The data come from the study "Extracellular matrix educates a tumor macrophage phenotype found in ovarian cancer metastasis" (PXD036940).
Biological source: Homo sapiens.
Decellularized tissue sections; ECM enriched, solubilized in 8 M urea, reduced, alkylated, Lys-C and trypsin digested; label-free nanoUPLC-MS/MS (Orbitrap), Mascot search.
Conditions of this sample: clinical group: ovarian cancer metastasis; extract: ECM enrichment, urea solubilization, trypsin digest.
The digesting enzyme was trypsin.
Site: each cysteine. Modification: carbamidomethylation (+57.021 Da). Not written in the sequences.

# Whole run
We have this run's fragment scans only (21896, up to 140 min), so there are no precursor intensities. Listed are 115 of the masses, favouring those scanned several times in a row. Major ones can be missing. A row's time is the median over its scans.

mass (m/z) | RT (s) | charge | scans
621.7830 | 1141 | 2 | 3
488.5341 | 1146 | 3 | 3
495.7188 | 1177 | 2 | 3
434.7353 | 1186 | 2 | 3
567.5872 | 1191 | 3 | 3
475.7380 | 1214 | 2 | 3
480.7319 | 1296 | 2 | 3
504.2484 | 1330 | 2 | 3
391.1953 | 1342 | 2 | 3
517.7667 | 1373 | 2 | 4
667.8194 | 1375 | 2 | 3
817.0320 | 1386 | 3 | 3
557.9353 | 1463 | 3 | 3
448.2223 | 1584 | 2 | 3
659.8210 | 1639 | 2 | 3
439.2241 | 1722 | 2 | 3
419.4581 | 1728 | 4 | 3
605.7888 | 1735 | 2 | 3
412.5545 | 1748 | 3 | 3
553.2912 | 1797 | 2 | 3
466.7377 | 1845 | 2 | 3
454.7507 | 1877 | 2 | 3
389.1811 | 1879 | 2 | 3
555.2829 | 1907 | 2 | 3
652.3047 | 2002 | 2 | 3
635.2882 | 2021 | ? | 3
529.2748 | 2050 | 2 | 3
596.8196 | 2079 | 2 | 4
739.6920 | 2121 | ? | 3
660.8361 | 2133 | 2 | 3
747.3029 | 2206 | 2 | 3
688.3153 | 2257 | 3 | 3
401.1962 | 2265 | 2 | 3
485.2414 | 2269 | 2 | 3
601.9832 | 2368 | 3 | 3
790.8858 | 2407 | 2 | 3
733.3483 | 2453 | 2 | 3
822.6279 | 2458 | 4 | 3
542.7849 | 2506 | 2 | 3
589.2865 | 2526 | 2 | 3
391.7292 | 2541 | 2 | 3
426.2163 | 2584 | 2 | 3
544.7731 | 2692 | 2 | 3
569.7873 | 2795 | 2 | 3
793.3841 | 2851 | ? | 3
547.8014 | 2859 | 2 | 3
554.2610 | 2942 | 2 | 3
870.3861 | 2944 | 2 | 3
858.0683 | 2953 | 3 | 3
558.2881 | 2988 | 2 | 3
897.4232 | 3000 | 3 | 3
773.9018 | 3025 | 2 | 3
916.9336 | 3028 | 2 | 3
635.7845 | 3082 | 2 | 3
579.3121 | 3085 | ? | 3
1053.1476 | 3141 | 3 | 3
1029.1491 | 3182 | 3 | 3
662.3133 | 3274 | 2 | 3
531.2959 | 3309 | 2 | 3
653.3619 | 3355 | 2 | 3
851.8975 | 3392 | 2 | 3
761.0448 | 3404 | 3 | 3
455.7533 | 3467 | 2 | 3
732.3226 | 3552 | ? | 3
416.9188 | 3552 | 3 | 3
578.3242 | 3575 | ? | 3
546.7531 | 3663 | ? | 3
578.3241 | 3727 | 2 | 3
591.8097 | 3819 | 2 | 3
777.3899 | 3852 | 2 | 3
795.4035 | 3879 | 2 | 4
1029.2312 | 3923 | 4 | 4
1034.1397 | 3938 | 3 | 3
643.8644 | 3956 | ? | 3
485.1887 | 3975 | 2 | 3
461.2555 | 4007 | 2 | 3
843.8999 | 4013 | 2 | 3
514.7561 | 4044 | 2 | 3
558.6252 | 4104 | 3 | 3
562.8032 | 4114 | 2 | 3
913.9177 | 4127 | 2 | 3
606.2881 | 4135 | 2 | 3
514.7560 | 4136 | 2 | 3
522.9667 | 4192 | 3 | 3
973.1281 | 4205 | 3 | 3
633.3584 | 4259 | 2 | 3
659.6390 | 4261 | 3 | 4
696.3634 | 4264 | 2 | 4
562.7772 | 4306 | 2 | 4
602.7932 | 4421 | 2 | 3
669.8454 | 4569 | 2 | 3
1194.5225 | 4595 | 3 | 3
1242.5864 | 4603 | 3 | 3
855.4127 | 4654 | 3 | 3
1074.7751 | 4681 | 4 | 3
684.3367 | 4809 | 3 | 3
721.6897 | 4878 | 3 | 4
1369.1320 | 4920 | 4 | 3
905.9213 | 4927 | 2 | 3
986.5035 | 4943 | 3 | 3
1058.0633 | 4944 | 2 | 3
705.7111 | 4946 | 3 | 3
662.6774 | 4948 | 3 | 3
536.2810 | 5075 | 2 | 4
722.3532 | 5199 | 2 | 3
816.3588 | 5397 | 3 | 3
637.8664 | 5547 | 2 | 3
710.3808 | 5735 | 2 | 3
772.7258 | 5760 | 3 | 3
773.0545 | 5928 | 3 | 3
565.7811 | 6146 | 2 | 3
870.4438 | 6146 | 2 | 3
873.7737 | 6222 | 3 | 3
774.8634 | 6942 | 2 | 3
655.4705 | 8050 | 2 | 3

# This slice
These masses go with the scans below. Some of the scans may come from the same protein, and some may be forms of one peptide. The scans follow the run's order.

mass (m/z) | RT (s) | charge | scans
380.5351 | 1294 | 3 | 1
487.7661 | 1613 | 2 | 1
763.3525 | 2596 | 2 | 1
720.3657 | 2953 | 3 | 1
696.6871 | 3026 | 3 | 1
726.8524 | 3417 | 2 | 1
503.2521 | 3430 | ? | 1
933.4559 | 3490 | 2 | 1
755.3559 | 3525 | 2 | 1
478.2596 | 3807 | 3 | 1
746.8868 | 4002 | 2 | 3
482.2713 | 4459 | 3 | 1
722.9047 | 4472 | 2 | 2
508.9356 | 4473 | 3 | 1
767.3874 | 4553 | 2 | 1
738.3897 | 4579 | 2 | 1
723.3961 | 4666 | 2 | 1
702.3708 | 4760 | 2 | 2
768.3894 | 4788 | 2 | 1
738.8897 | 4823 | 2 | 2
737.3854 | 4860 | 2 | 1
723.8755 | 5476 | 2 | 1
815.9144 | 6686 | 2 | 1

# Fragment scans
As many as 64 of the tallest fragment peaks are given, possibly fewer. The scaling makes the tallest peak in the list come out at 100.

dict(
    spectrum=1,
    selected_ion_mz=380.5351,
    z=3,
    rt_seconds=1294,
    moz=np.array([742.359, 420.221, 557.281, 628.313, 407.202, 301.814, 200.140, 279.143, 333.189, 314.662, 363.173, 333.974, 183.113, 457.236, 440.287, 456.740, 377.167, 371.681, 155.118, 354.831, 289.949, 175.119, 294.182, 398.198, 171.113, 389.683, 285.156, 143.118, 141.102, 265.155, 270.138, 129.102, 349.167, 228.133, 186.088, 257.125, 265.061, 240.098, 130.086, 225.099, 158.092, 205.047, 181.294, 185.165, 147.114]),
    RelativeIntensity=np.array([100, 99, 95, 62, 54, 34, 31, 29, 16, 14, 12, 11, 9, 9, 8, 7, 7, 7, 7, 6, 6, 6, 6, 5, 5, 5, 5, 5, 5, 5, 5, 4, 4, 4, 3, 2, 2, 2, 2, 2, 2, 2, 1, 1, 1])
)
Peptide matches: {"NLVANAHSSAR": "confident"}
Fragment matches:
internal VA-CO: 143.118
y(1)-NH3: 158.092
internal VA: 171.113
y(1): 175.119
internal AN: 186.088
a(2): 200.140
internal HS: 225.099
b(2): 228.133
internal ANA: 257.125
y(5)-H2O(2+): 270.138
y(5)(2+): 279.143
internal VAN: 285.156
y(6)(2+): 314.662
y(3): 333.189
y(7)-NH3(2+): 363.173
y(7)(2+): 371.681
y(8)-H2O(2+): 398.198
y(8)(2+): 407.202
y(4): 420.221
y(9)(2+): 456.740
y(5): 557.281
y(6): 628.313
y(7): 742.359

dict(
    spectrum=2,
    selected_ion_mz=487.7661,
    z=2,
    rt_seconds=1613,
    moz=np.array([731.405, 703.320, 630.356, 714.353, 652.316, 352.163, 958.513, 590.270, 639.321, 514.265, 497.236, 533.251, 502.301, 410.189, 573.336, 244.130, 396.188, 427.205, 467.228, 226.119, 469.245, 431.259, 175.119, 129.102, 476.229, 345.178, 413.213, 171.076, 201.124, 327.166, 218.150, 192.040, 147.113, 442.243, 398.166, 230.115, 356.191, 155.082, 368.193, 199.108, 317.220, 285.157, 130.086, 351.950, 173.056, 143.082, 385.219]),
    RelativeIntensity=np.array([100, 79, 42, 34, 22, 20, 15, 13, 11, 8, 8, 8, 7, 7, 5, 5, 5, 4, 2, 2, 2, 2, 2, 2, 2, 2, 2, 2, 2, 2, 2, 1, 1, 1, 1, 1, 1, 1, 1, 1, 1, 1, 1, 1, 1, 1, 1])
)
Peptide matches: {"SGVTGAANVAK": "confident"}
Fragment matches:
y(1)-H2O: 129.102
y(1)-NH3: 130.086
y(1): 147.113
y(2)-NH3: 201.124
y(2): 218.150
b(3)-H2O: 226.119
internal TGA: 230.115
b(3): 244.130
internal ANV: 285.157
y(3): 317.220
b(4)-H2O: 327.166
b(4): 345.178
internal AANV: 356.191
y(4): 431.259
y(5): 502.301
y(6): 573.336
y(7): 630.356
y(8): 731.405

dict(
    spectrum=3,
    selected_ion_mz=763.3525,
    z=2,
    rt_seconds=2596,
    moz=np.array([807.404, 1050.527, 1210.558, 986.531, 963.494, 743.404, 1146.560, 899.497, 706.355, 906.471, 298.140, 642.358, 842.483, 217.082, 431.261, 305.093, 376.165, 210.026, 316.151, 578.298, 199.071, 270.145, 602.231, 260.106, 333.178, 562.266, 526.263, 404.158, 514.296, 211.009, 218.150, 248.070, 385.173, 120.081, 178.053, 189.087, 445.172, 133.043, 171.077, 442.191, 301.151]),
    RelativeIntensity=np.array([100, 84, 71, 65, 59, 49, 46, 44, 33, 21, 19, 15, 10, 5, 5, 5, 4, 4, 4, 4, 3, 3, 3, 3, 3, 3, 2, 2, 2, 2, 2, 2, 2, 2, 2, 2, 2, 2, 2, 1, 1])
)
Peptide matches: {"DTVCSGVTGAM(ox)NVAK": "confident"}
Fragment matches:
immonium C(cam): 133.043
a(2): 189.087
b(2)-H2O: 199.071
b(2): 217.082
y(2): 218.150
internal CS: 248.070
internal VC: 260.106
b(3)-H2O: 298.140
internal CSG: 305.093
b(3): 316.151
internal VCSG: 404.158
y(4): 431.261
y(5)-CH4SO: 514.296
y(5): 578.298
y(7)-CH4SO: 642.358
y(7): 706.355
y(8)-CH4SO: 743.404
y(8): 807.404
y(10)-CH4SO: 899.497
y(9): 906.471
y(10): 963.494
y(11)-CH4SO: 986.531
y(11): 1050.527
y(12)-CH4SO: 1146.560
y(12): 1210.558

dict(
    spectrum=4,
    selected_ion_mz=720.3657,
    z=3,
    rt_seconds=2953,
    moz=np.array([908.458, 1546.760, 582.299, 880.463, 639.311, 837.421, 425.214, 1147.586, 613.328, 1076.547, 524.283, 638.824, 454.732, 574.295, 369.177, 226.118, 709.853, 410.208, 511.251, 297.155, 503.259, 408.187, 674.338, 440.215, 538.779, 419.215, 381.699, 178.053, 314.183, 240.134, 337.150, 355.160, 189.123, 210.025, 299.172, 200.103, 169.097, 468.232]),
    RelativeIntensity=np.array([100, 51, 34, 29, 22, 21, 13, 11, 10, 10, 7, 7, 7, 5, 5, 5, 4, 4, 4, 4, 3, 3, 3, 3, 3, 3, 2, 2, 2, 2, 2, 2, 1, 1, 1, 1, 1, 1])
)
Peptide matches: {"ARPAADPTGAPAAEAAQPQAQVA": "confident"}
Fragment matches:
internal PA: 169.097
y(2): 189.123
internal AQ: 200.103
internal QP: 226.118
internal PAA: 240.134
internal AQP: 297.155
y(3)-H2O: 299.172
internal PAAD: 355.160
internal PAAE: 369.177
b(8)-H2O(2+): 381.699
b(9)-H2O(2+): 410.208
b(9)(2+): 419.215
internal AQPQ: 425.214
internal PAAEA: 440.215
b(10)(2+): 454.732
b(11)(2+): 503.259
internal PAAEAA: 511.251
internal PQAQV: 524.283
b(12)(2+): 538.779
b(13)(2+): 574.295
b(6): 582.299
y(6): 613.328
b(14)(2+): 638.824
b(15)(2+): 674.338
b(16)(2+): 709.853
b(9): 837.421
a(10): 880.463
b(10): 908.458
b(12): 1076.547
b(13): 1147.586
b(17): 1546.760

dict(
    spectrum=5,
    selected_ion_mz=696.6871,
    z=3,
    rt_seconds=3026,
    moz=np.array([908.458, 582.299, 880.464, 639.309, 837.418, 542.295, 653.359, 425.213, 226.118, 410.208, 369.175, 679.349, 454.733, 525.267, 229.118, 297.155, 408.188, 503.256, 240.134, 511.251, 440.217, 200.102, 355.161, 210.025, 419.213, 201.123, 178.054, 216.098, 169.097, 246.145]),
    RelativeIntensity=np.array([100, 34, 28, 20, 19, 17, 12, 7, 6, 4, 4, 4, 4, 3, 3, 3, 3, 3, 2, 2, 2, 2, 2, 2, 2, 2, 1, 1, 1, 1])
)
Against scan 4, the neutral mass is about 71.04 Da lighter. Recurring here: scan 4's b(6), b(9), b(9)(2+), b(10), b(10)(2+) and b(11)(2+). Moved by the same mass: scan 4's y(6) to 542.295 (y(5) here).
Peptide matches: {"ARPAADPTGAPAAEAAQPQAQV": "fairly confident"}
Fragment matches:
internal PA: 169.097
internal AQ: 200.102
internal QP: 226.118
y(2)-NH3: 229.118
internal PAA: 240.134
y(2): 246.145
internal AQP: 297.155
internal PAAD: 355.161
internal PAAE: 369.175
b(9)-H2O(2+): 410.208
b(9)(2+): 419.213
internal AQPQ: 425.213
internal PAAEA: 440.217
b(10)(2+): 454.733
b(11)(2+): 503.256
internal PAAEAA: 511.251
y(5)-NH3: 525.267
y(5): 542.295
b(6): 582.299
b(7): 679.349
b(9): 837.418
a(10): 880.464
b(10): 908.458

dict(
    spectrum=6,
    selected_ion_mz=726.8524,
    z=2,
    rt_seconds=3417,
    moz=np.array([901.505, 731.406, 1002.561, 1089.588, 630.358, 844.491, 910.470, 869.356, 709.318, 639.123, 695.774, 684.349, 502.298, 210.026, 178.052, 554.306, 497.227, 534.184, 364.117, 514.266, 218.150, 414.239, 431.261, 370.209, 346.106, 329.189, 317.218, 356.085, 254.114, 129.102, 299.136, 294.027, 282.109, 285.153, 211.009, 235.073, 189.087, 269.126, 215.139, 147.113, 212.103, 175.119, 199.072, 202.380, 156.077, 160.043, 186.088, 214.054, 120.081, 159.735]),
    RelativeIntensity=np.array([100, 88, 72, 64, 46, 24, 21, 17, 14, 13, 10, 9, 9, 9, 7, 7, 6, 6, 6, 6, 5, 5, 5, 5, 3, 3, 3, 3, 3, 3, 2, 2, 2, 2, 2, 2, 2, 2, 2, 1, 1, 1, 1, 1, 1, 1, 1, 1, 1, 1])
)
Peptide matches: {"DTM(ox)STGLTGAANVAK": "confident"}
Fragment matches:
y(1)-H2O: 129.102
y(1): 147.113
internal AN: 186.088
a(2): 189.087
b(2)-H2O: 199.072
internal LT: 215.139
y(2): 218.150
internal M(ox)S: 235.073
internal ANV: 285.153
y(3): 317.218
b(3)-H2O: 346.106
b(3): 364.117
y(4)-NH3: 414.239
y(4): 431.261
y(5): 502.298
b(5)-H2O: 534.184
y(7): 630.358
y(8): 731.406
y(9): 844.491
y(10): 901.505
y(11): 1002.561
y(12): 1089.588

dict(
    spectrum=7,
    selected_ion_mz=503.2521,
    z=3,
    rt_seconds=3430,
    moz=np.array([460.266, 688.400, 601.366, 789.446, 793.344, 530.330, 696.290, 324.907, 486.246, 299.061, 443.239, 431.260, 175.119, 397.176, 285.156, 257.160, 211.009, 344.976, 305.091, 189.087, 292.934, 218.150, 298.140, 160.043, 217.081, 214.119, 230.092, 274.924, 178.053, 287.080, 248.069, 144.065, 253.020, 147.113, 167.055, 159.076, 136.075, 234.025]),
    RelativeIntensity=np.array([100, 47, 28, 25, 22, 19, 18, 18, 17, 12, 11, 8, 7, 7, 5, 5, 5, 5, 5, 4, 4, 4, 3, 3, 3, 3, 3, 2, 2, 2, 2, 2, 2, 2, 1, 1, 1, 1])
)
Peptide matches: {"DTVCSGVTSAVNVAK": "confident"}
Fragment matches:
y(1): 147.113
a(2): 189.087
b(2): 217.081
y(2): 218.150
internal AVN: 285.156
internal CSG-H2O: 287.080
b(3)-H2O: 298.140
internal CSG: 305.091
y(4): 431.260
y(5): 530.330
y(6): 601.366
y(7): 688.400
y(8): 789.446

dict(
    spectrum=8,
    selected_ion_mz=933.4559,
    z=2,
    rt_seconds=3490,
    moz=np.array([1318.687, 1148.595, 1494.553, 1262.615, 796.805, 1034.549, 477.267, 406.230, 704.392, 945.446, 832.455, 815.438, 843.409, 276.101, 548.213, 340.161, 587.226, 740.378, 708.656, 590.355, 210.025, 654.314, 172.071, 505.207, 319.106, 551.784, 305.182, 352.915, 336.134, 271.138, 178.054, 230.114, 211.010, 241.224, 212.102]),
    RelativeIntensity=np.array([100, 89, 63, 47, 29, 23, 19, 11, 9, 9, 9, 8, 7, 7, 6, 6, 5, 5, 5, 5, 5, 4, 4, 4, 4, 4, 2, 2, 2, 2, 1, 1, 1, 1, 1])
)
Peptide matches: {"(carb)-GAM(ox)QTGLNTTQNIATGTK": "leaning"}
Fragment matches:
b(2): 172.071
internal QT-H2O: 212.102
internal QT: 230.114
internal M(ox)Q: 276.101
y(3): 305.182
b(3): 319.106
y(4): 406.230
y(5): 477.267
b(5): 548.213
b(6)-H2O: 587.226
y(6): 590.355
y(7): 704.392
y(8): 832.455
y(10): 1034.549
y(11): 1148.595
y(13): 1318.687

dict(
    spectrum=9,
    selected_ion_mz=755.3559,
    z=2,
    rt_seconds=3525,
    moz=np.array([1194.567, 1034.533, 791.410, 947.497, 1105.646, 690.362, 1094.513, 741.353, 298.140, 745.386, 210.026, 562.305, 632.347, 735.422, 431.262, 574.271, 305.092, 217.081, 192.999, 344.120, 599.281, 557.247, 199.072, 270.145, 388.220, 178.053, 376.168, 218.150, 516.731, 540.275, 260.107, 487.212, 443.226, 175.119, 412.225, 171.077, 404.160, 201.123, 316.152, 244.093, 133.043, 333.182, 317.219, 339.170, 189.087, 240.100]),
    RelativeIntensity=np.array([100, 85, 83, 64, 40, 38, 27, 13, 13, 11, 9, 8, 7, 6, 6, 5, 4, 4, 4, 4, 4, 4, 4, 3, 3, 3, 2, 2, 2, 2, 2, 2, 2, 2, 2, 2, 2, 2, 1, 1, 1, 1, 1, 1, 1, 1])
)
Against scan 3, this peptide measures about 15.99 Da lighter. The peaks in common include scan 3's b(2), b(3), y(2) and y(4). Shifted by that mass: scan 3's y(5) to 562.305, y(7) to 690.362, y(8) to 791.410, y(10) to 947.497, y(11) to 1034.533.
Peptide matches: {"DTVCSGVTGAMNVAK": "confident"}
Fragment matches:
immonium C(cam): 133.043
a(2): 189.087
b(2)-H2O: 199.072
y(2)-NH3: 201.123
b(2): 217.081
y(2): 218.150
internal VC: 260.107
b(3)-H2O: 298.140
internal CSG: 305.092
b(3): 316.152
y(3): 317.219
internal VCSG: 404.160
y(4): 431.262
y(5): 562.305
y(7): 690.362
y(8): 791.410
y(10): 947.497
y(11): 1034.533
y(12): 1194.567

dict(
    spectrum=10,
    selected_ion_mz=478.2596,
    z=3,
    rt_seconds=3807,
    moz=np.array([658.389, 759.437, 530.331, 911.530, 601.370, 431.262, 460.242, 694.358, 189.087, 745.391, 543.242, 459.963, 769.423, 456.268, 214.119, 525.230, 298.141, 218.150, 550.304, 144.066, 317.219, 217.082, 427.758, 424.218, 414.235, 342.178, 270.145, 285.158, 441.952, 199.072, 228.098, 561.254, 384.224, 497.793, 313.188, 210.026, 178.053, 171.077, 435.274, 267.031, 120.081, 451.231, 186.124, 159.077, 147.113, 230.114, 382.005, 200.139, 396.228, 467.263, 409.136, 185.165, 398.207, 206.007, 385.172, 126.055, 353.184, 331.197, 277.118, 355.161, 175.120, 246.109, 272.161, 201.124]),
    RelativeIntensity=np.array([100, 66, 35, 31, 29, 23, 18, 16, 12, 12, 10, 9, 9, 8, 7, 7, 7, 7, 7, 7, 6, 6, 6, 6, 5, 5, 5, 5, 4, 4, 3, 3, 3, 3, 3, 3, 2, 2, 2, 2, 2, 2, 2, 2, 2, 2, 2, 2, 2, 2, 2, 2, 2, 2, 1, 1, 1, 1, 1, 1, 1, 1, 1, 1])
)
Peptide matches: {"DTVSTGLTGAVNVAK": "confident"}
Fragment matches:
y(1): 147.113
internal TG: 159.077
internal VN-CO: 186.124
a(2): 189.087
b(2)-H2O: 199.072
y(2)-H2O: 200.139
y(2)-NH3: 201.124
internal VN: 214.119
b(2): 217.082
y(2): 218.150
internal STG-H2O: 228.098
internal TGA: 230.114
internal STG: 246.109
internal TGL: 272.161
internal AVN: 285.158
b(3)-H2O: 298.141
internal VNV: 313.188
y(3): 317.219
internal GAVN: 342.178
internal AVNV: 384.224
b(4)-H2O: 385.172
y(4)-NH3: 414.235
y(9)-H2O(2+): 427.758
y(4): 431.262
y(10)-H2O(2+): 456.268
y(5): 530.331
b(6)-H2O: 543.242
y(12)-H2O(2+): 550.304
b(6): 561.254
y(6): 601.370
y(7): 658.389
y(8): 759.437
y(10)-H2O: 911.530

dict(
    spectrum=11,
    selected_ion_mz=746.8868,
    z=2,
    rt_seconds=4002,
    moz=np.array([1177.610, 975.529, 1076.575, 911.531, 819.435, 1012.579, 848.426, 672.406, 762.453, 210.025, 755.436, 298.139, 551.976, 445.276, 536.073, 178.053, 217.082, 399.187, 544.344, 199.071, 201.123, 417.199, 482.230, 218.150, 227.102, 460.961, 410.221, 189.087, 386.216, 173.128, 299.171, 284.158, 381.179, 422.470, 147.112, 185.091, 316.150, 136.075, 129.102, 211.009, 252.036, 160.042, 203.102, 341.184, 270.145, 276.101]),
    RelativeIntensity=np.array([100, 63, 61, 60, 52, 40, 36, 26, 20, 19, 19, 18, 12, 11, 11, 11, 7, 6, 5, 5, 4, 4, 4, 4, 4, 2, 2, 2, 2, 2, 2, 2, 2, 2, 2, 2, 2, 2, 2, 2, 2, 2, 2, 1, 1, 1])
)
Peptide matches: {"DTVTTGVM(ox)GAVNLAK": "confident"}
Fragment matches:
y(1)-H2O: 129.102
y(1): 147.112
internal TT-H2O: 185.091
a(2): 189.087
b(2)-H2O: 199.071
y(2)-NH3: 201.123
internal TT: 203.102
b(2): 217.082
y(2): 218.150
internal M(ox)GA: 276.101
b(3)-H2O: 298.139
internal NLA: 299.171
b(3): 316.150
b(4)-H2O: 399.187
y(8)(2+): 410.221
b(4): 417.199
y(4): 445.276
y(5): 544.344
y(7): 672.406
y(8)-CH4SO: 755.436
y(8): 819.435
y(10)-CH4SO: 911.531
y(10): 975.529
y(11)-CH4SO: 1012.579
y(11): 1076.575
y(12): 1177.610

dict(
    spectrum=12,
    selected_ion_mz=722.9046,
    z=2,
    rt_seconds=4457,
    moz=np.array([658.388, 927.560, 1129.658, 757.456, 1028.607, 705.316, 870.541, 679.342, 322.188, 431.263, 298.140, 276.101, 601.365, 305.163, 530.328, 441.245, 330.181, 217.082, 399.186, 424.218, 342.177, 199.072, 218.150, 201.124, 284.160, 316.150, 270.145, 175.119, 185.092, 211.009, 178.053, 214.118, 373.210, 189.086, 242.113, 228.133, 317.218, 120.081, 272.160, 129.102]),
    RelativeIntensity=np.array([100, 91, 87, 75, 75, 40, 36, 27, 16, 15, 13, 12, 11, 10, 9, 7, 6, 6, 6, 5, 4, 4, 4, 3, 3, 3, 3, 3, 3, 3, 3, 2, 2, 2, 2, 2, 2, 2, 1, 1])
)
Peptide matches: {"DTVTTGLVGAVNVAK": "confident"}
Fragment matches:
y(1)-H2O: 129.102
a(2): 189.086
b(2)-H2O: 199.072
y(2)-NH3: 201.124
internal VN: 214.118
b(2): 217.082
y(2): 218.150
internal VGA: 228.133
internal TGL: 272.160
b(3)-H2O: 298.140
b(3): 316.150
y(3): 317.218
internal GAVN: 342.177
internal TTGL: 373.210
b(4)-H2O: 399.186
y(4): 431.263
y(5): 530.328
y(6): 601.365
y(7): 658.388
y(8): 757.456
y(9): 870.541
y(10): 927.560
y(11): 1028.607
y(12): 1129.658

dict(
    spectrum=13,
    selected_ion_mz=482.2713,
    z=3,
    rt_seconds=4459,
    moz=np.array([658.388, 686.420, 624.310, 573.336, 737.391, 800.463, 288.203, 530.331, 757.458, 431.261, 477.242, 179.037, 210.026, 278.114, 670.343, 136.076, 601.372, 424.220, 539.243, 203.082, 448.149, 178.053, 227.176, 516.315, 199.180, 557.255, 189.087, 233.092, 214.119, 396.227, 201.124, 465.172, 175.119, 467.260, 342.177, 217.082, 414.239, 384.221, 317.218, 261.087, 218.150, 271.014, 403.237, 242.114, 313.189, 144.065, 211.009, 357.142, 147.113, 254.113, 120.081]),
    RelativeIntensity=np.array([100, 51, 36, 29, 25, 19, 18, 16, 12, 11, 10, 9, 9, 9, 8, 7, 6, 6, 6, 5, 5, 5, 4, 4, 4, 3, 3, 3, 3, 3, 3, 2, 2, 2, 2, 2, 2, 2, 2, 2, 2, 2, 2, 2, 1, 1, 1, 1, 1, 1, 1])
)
The same neutral mass as scan 12, at another charge and at about the same time. The peaks in common include that scan's b(2), y(2), y(3), y(4), y(5), y(6), y(7) and y(8).
Peptide matches: {"DTVTTGLVGAVNVAK": "confident"}
Fragment matches:
y(1): 147.113
a(2): 189.087
y(2)-NH3: 201.124
b(2): 217.082
y(2): 218.150
internal VNV: 313.189
y(3): 317.218
internal GAVN: 342.177
y(4)-NH3: 414.239
y(4): 431.261
y(5): 530.331
b(6)-H2O: 557.255
y(6): 601.372
y(7): 658.388
b(7)-H2O: 670.343
y(8): 757.458

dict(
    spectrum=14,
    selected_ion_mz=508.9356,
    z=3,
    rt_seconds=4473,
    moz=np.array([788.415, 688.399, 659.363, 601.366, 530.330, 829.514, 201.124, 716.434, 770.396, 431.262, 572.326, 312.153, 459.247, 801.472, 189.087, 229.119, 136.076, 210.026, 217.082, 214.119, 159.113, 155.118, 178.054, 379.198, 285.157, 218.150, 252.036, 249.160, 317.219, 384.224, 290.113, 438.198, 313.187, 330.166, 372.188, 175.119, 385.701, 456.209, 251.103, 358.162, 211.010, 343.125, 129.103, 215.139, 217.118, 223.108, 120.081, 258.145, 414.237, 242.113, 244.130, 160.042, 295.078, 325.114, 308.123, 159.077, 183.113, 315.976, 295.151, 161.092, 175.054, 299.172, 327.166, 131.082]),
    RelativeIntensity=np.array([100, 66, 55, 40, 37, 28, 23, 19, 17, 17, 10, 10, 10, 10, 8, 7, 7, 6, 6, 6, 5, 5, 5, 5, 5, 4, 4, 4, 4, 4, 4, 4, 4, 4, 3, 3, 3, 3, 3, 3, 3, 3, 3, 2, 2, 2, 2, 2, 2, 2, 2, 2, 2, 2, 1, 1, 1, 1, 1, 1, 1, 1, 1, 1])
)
Peptide matches: {"DTIYSGVTSAVNVAK": "confident"}
Fragment matches:
y(1)-H2O: 129.103
immonium Y: 136.076
y(3)(2+): 159.113
a(2): 189.087
y(2)-NH3: 201.124
b(2): 217.082
y(2): 218.150
internal SGV: 244.130
internal GVT: 258.145
internal AVN: 285.157
internal YSG-H2O: 290.113
internal YSG: 308.123
b(3)-H2O: 312.153
internal VNV: 313.187
y(3): 317.219
b(3): 330.166
internal SAVN: 372.188
internal AVNV: 384.224
y(4)-NH3: 414.237
y(4): 431.262
y(5): 530.330
y(6): 601.366
y(7): 688.399

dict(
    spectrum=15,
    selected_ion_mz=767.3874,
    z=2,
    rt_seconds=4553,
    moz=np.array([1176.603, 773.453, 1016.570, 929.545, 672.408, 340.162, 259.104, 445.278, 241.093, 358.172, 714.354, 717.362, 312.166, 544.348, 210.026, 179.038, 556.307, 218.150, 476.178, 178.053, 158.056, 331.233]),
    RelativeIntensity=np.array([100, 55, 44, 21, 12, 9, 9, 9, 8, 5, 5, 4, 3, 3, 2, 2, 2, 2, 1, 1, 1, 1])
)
Peptide matches: {"(carb)-NTVCSGVTGAVNLAK": "fairly confident"}
Fragment matches:
b(1): 158.056
y(2): 218.150
b(2)-H2O: 241.093
b(2): 259.104
y(3): 331.233
b(3)-H2O: 340.162
b(3): 358.172
y(4): 445.278
y(5): 544.348
y(7): 672.408
y(8): 773.453
y(10): 929.545
y(11): 1016.570
y(12): 1176.603

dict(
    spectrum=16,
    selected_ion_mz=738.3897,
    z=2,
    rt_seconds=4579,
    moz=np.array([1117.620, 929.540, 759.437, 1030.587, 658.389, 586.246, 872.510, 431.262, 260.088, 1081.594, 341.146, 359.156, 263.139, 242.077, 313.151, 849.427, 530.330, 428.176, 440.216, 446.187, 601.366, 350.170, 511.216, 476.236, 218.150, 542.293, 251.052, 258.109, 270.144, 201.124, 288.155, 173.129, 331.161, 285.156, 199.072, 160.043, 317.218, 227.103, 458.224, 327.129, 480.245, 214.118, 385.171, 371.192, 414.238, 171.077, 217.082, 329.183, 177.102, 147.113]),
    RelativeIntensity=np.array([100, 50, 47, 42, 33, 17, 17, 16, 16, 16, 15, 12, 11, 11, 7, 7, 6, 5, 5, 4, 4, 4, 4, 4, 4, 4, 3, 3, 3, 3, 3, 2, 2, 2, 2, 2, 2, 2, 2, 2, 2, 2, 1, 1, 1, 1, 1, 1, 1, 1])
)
Against scan 10, the neutral mass is about 43.01 Da heavier. Recurring here: that scan's y(1), y(2), y(3), y(4), y(5), y(6), y(7) and y(8). Moved by the same mass: that scan's b(2) to 260.088.
Peptide matches: {"(carb)-DTVSTGLTGAVNVAK": "leaning"}
Fragment matches:
y(1): 147.113
y(2)-NH3: 201.124
internal VN: 214.118
y(2): 218.150
b(2)-H2O: 242.077
b(2): 260.088
internal TVS-H2O: 270.144
internal AVN: 285.156
internal TVS: 288.155
y(3): 317.218
internal GLTG: 329.183
a(3): 331.161
b(3)-H2O: 341.146
b(3): 359.156
y(4)-NH3: 414.238
b(4)-H2O: 428.176
y(4): 431.262
b(4): 446.187
y(5): 530.330
b(6)-H2O: 586.246
y(6): 601.366
y(7): 658.389
y(8): 759.437
y(10): 929.540
y(11): 1030.587
y(12): 1117.620

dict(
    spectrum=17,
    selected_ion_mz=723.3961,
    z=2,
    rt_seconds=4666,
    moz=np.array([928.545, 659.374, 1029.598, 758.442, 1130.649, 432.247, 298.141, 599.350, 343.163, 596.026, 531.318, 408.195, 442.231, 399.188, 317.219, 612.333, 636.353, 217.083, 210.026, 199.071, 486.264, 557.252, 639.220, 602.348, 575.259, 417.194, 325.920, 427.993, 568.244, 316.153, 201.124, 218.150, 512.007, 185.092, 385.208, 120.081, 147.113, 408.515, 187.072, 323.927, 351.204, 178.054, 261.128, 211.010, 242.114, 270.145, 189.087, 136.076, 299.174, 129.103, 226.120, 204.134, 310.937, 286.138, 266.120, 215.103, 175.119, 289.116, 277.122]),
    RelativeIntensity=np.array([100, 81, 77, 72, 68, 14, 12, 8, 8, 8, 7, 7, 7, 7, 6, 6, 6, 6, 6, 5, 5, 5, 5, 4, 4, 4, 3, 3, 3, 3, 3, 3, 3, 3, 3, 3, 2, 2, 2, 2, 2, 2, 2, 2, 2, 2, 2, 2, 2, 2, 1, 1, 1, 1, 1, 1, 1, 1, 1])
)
Compared with scan 12, the neutral mass is about 0.98 Da heavier. Shared peaks include that scan's b(2), b(3), y(2) and y(3). Shifted by that mass: scan 12's y(4) to 432.247, y(5) to 531.318, y(6) to 602.348, y(7) to 659.374, y(8) to 758.442.
Peptide matches: {"DTVTTGLVGAVN(deam)VAK": "confident"}
Fragment matches:
y(1)-H2O: 129.103
y(1): 147.113
a(2): 189.087
b(2)-H2O: 199.071
y(2)-NH3: 201.124
internal VN(deam): 215.103
b(2): 217.083
y(2): 218.150
internal AVN(deam): 286.138
b(3)-H2O: 298.141
b(3): 316.153
y(3): 317.219
internal GAVN(deam): 343.163
internal AVN(deam)V: 385.208
b(4)-H2O: 399.188
b(4): 417.194
y(4): 432.247
y(5): 531.318
b(6)-H2O: 557.252
b(6): 575.259
y(6): 602.348
y(7): 659.374
y(8): 758.442
y(10): 928.545
y(11): 1029.598
y(12): 1130.649

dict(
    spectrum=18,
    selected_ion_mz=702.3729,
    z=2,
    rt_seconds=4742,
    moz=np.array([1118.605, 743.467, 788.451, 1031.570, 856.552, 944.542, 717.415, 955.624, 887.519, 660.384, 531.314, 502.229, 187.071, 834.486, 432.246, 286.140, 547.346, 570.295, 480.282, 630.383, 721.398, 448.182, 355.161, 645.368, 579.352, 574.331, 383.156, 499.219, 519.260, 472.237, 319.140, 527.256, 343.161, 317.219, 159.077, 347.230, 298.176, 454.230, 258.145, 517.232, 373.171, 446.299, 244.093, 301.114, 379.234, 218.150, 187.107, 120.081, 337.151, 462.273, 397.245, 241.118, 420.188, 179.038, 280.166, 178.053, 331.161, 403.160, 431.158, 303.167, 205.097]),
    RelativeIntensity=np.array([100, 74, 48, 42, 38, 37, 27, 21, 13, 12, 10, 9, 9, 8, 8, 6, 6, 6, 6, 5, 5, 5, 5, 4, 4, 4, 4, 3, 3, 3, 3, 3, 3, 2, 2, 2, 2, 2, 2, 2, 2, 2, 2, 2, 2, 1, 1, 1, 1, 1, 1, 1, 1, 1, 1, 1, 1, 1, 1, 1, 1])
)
Peptide matches: {"DAVSSGVASVVDVAK": "confident"}
Fragment matches:
a(2): 159.077
b(2): 187.071
internal VS: 187.107
y(2): 218.150
a(3): 258.145
b(3): 286.140
y(3): 317.219
internal VSSG: 331.161
b(4)-H2O: 355.161
b(4): 373.171
y(4): 432.246
b(6)-H2O: 499.219
y(5): 531.314
y(6): 630.383
y(7): 717.415
y(8): 788.451
y(9): 887.519
y(10): 944.542
y(11): 1031.570
y(12): 1118.605

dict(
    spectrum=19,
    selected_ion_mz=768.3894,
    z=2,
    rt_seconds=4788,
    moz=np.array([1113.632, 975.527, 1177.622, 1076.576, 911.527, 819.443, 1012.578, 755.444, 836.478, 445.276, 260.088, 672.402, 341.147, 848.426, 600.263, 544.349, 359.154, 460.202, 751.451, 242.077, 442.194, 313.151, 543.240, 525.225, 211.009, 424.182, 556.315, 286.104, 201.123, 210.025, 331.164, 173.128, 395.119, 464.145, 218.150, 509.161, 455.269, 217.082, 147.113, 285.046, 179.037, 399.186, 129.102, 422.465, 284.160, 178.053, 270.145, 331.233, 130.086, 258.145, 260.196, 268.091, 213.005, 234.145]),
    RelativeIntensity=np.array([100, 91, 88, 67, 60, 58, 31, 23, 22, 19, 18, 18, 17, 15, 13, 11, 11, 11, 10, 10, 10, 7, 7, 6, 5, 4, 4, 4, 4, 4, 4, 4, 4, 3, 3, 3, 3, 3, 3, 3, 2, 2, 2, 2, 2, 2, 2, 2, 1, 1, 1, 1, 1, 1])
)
Compared with scan 11, the neutral mass is about 43.01 Da heavier. Shared peaks include that scan's y(2), y(4), y(5), y(7), y(8), y(10), y(11) and y(12). Shifted by that mass: that scan's b(2) to 260.088, b(3) to 359.154, b(4) to 460.202.
Peptide matches: {"(carb)-DTVTTGVM(ox)GAVNLAK": "leaning"}
Fragment matches:
y(1)-H2O: 129.102
y(1)-NH3: 130.086
y(1): 147.113
y(2)-NH3: 201.123
y(2): 218.150
b(2)-H2O: 242.077
internal TGV: 258.145
b(2): 260.088
a(3): 331.164
y(3): 331.233
b(3)-H2O: 341.147
b(3): 359.154
b(4)-H2O: 442.194
y(4): 445.276
b(4): 460.202
b(5)-H2O: 543.240
y(5): 544.349
b(6)-H2O: 600.263
y(7): 672.402
y(8)-CH4SO: 755.444
y(8): 819.443
y(10)-CH4SO: 911.527
y(10): 975.527
y(11)-CH4SO: 1012.578
y(11): 1076.576
y(12): 1177.622

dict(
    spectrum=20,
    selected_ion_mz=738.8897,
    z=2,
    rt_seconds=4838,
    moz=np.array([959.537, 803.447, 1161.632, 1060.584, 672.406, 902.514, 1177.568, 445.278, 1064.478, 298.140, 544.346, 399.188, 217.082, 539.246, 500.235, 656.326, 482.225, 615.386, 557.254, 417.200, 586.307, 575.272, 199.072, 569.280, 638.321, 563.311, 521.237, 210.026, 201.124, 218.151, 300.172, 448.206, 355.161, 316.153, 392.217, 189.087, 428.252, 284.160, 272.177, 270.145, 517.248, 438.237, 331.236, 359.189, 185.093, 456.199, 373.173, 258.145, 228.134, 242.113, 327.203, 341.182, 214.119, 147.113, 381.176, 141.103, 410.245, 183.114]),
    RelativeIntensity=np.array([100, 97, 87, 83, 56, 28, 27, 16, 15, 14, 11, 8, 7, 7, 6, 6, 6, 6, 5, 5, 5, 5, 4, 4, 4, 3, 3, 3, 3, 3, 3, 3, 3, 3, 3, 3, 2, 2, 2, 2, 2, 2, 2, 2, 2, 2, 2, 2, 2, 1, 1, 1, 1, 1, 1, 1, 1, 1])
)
Compared with scan 11, the neutral mass is about 15.99 Da lighter. The peaks in common include that scan's b(2), b(3), b(4), y(1), y(2), y(4), y(5) and y(7). Shifted by that mass: that scan's y(8) to 803.447, y(10) to 959.537, y(11) to 1060.584, y(12) to 1161.632.
Peptide matches: {"DTVTTGVMGAVNLAK": "confident"}
Fragment matches:
y(1): 147.113
a(2): 189.087
b(2)-H2O: 199.072
y(2)-NH3: 201.124
internal VN: 214.119
b(2): 217.082
y(2): 218.151
internal NL: 228.134
internal TGV: 258.145
b(3)-H2O: 298.140
b(3): 316.153
internal VNL: 327.203
y(3): 331.236
b(4)-H2O: 399.188
b(4): 417.200
y(4)-NH3: 428.252
y(4): 445.278
b(5)-H2O: 500.235
y(5): 544.346
b(6)-H2O: 557.254
b(6): 575.272
y(6): 615.386
b(7)-H2O: 656.326
y(7): 672.406
y(8): 803.447
y(9): 902.514
y(10): 959.537
y(11): 1060.584
y(12): 1161.632

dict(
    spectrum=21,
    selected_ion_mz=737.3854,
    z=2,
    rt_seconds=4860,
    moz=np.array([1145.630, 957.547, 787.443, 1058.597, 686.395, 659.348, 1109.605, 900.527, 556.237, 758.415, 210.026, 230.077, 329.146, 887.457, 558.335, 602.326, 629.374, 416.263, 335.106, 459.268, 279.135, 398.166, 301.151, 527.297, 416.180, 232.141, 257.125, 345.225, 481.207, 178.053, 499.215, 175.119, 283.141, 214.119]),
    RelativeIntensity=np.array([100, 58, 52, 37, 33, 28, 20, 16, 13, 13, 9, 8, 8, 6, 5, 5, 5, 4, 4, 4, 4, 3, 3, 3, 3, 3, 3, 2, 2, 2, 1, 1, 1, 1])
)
Peptide matches: {"(carb)-DAVSTGLTGAVNVAR": "leaning"}
Fragment matches:
y(1): 175.119
internal VN: 214.119
b(2): 230.077
a(3): 301.151
b(3): 329.146
y(3): 345.225
b(4)-H2O: 398.166
b(4): 416.180
y(4): 459.268
b(5)-H2O: 499.215
b(6)-H2O: 556.237
y(5): 558.335
y(6): 629.374
y(7): 686.395
y(8): 787.443
y(9): 900.527
y(10): 957.547
y(11): 1058.597
y(12): 1145.630

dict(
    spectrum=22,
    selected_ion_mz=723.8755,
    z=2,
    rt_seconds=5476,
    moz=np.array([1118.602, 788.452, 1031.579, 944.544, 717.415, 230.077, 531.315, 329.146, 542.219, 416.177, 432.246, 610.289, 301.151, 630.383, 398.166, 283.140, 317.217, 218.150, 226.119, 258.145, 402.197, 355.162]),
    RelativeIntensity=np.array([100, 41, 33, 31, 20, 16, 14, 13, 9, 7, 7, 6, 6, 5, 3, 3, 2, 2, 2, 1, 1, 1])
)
Against scan 18, this peptide measures about 43.01 Da heavier. Shared peaks include that scan's y(4), y(5), y(6), y(7), y(8), y(10), y(11) and y(12). Moved by the same mass: that scan's b(2) to 230.077, b(3) to 329.146, b(4) to 416.177.
Peptide matches: {"(carb)-DAVSSGVASVVDVAK": "fairly confident"}
Fragment matches:
y(2): 218.150
b(2): 230.077
internal AVS: 258.145
a(3): 301.151
y(3): 317.217
b(3): 329.146
b(4)-H2O: 398.166
b(4): 416.177
y(4): 432.246
y(5): 531.315
b(6)-H2O: 542.219
y(6): 630.383
y(7): 717.415
y(8): 788.452
y(10): 944.544
y(11): 1031.579
y(12): 1118.602

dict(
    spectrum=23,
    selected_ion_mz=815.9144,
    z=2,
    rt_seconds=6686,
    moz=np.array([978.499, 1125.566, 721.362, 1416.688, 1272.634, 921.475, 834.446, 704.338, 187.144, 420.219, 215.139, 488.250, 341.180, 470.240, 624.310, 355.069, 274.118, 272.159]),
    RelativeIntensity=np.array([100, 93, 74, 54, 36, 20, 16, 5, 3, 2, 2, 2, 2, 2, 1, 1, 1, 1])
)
Peptide matches: {"TLGSFFGSLPGFSSAR": "confident"}
Fragment matches:
a(2): 187.144
b(2): 215.139
b(3): 272.159
b(4)-H2O: 341.180
y(4): 420.219
b(5)-H2O: 488.250
y(6): 624.310
y(7)-NH3: 704.338
y(7): 721.362
y(8): 834.446
y(9): 921.475
y(10): 978.499
y(11): 1125.566
y(12): 1272.634
y(14): 1416.688

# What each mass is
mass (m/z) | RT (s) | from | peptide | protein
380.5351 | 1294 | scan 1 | NLVANAHSSAR | PLIN4
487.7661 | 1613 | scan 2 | SGVTGAANVAK | PLIN4
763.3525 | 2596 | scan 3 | DTVCSGVTGAM(ox)NVAK | PLIN4
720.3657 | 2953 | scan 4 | ARPAADPTGAPAAEAAQPQAQVA | PLIN4
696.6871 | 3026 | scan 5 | ARPAADPTGAPAAEAAQPQAQV | PLIN4
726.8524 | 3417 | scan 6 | DTM(ox)STGLTGAANVAK | PLIN4
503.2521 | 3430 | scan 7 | DTVCSGVTSAVNVAK | PLIN4
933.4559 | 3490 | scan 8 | (carb)-GAM(ox)QTGLNTTQNIATGTK (uncertain) | PLIN4, if the peptide is right
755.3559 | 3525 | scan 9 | DTVCSGVTGAMNVAK | PLIN4
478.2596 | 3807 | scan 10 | DTVSTGLTGAVNVAK | PLIN4
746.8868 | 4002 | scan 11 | DTVTTGVM(ox)GAVNLAK | PLIN4
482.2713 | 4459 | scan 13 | DTVTTGLVGAVNVAK | PLIN4
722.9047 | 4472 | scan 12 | DTVTTGLVGAVNVAK | PLIN4
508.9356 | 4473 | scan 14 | DTIYSGVTSAVNVAK | PLIN4
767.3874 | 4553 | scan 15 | (carb)-NTVCSGVTGAVNLAK | PLIN4
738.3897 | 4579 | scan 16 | (carb)-DTVSTGLTGAVNVAK (uncertain) | PLIN4, if the peptide is right
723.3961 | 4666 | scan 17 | DTVTTGLVGAVN(deam)VAK | PLIN4
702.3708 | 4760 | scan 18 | DAVSSGVASVVDVAK | PLIN4
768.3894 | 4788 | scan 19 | (carb)-DTVTTGVM(ox)GAVNLAK (uncertain) | PLIN4, if the peptide is right
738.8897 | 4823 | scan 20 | DTVTTGVMGAVNLAK | PLIN4
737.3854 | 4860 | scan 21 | (carb)-DAVSTGLTGAVNVAR (uncertain) | PLIN4, if the peptide is right
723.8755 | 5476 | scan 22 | (carb)-DAVSSGVASVVDVAK | PLIN4
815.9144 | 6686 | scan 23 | TLGSFFGSLPGFSSAR | PLIN4

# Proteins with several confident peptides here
- Scans 1, 2, 3, 4, 5, 6, 7, 9, 10, 11, 12, 13, 14, 15, 17, 18, 20, 22 and 23: 14 peptides of Perilipin-4 (PLIN4, Q96Q06). These scans cover residues 18-67, 104-118, 170-184, 203-217, 269-283, 368-382, 401-415, 471-481, 533-547, 599-613 and 632-646 of its 1371 residues. Scans 8, 16, 19 and 21 may belong here too.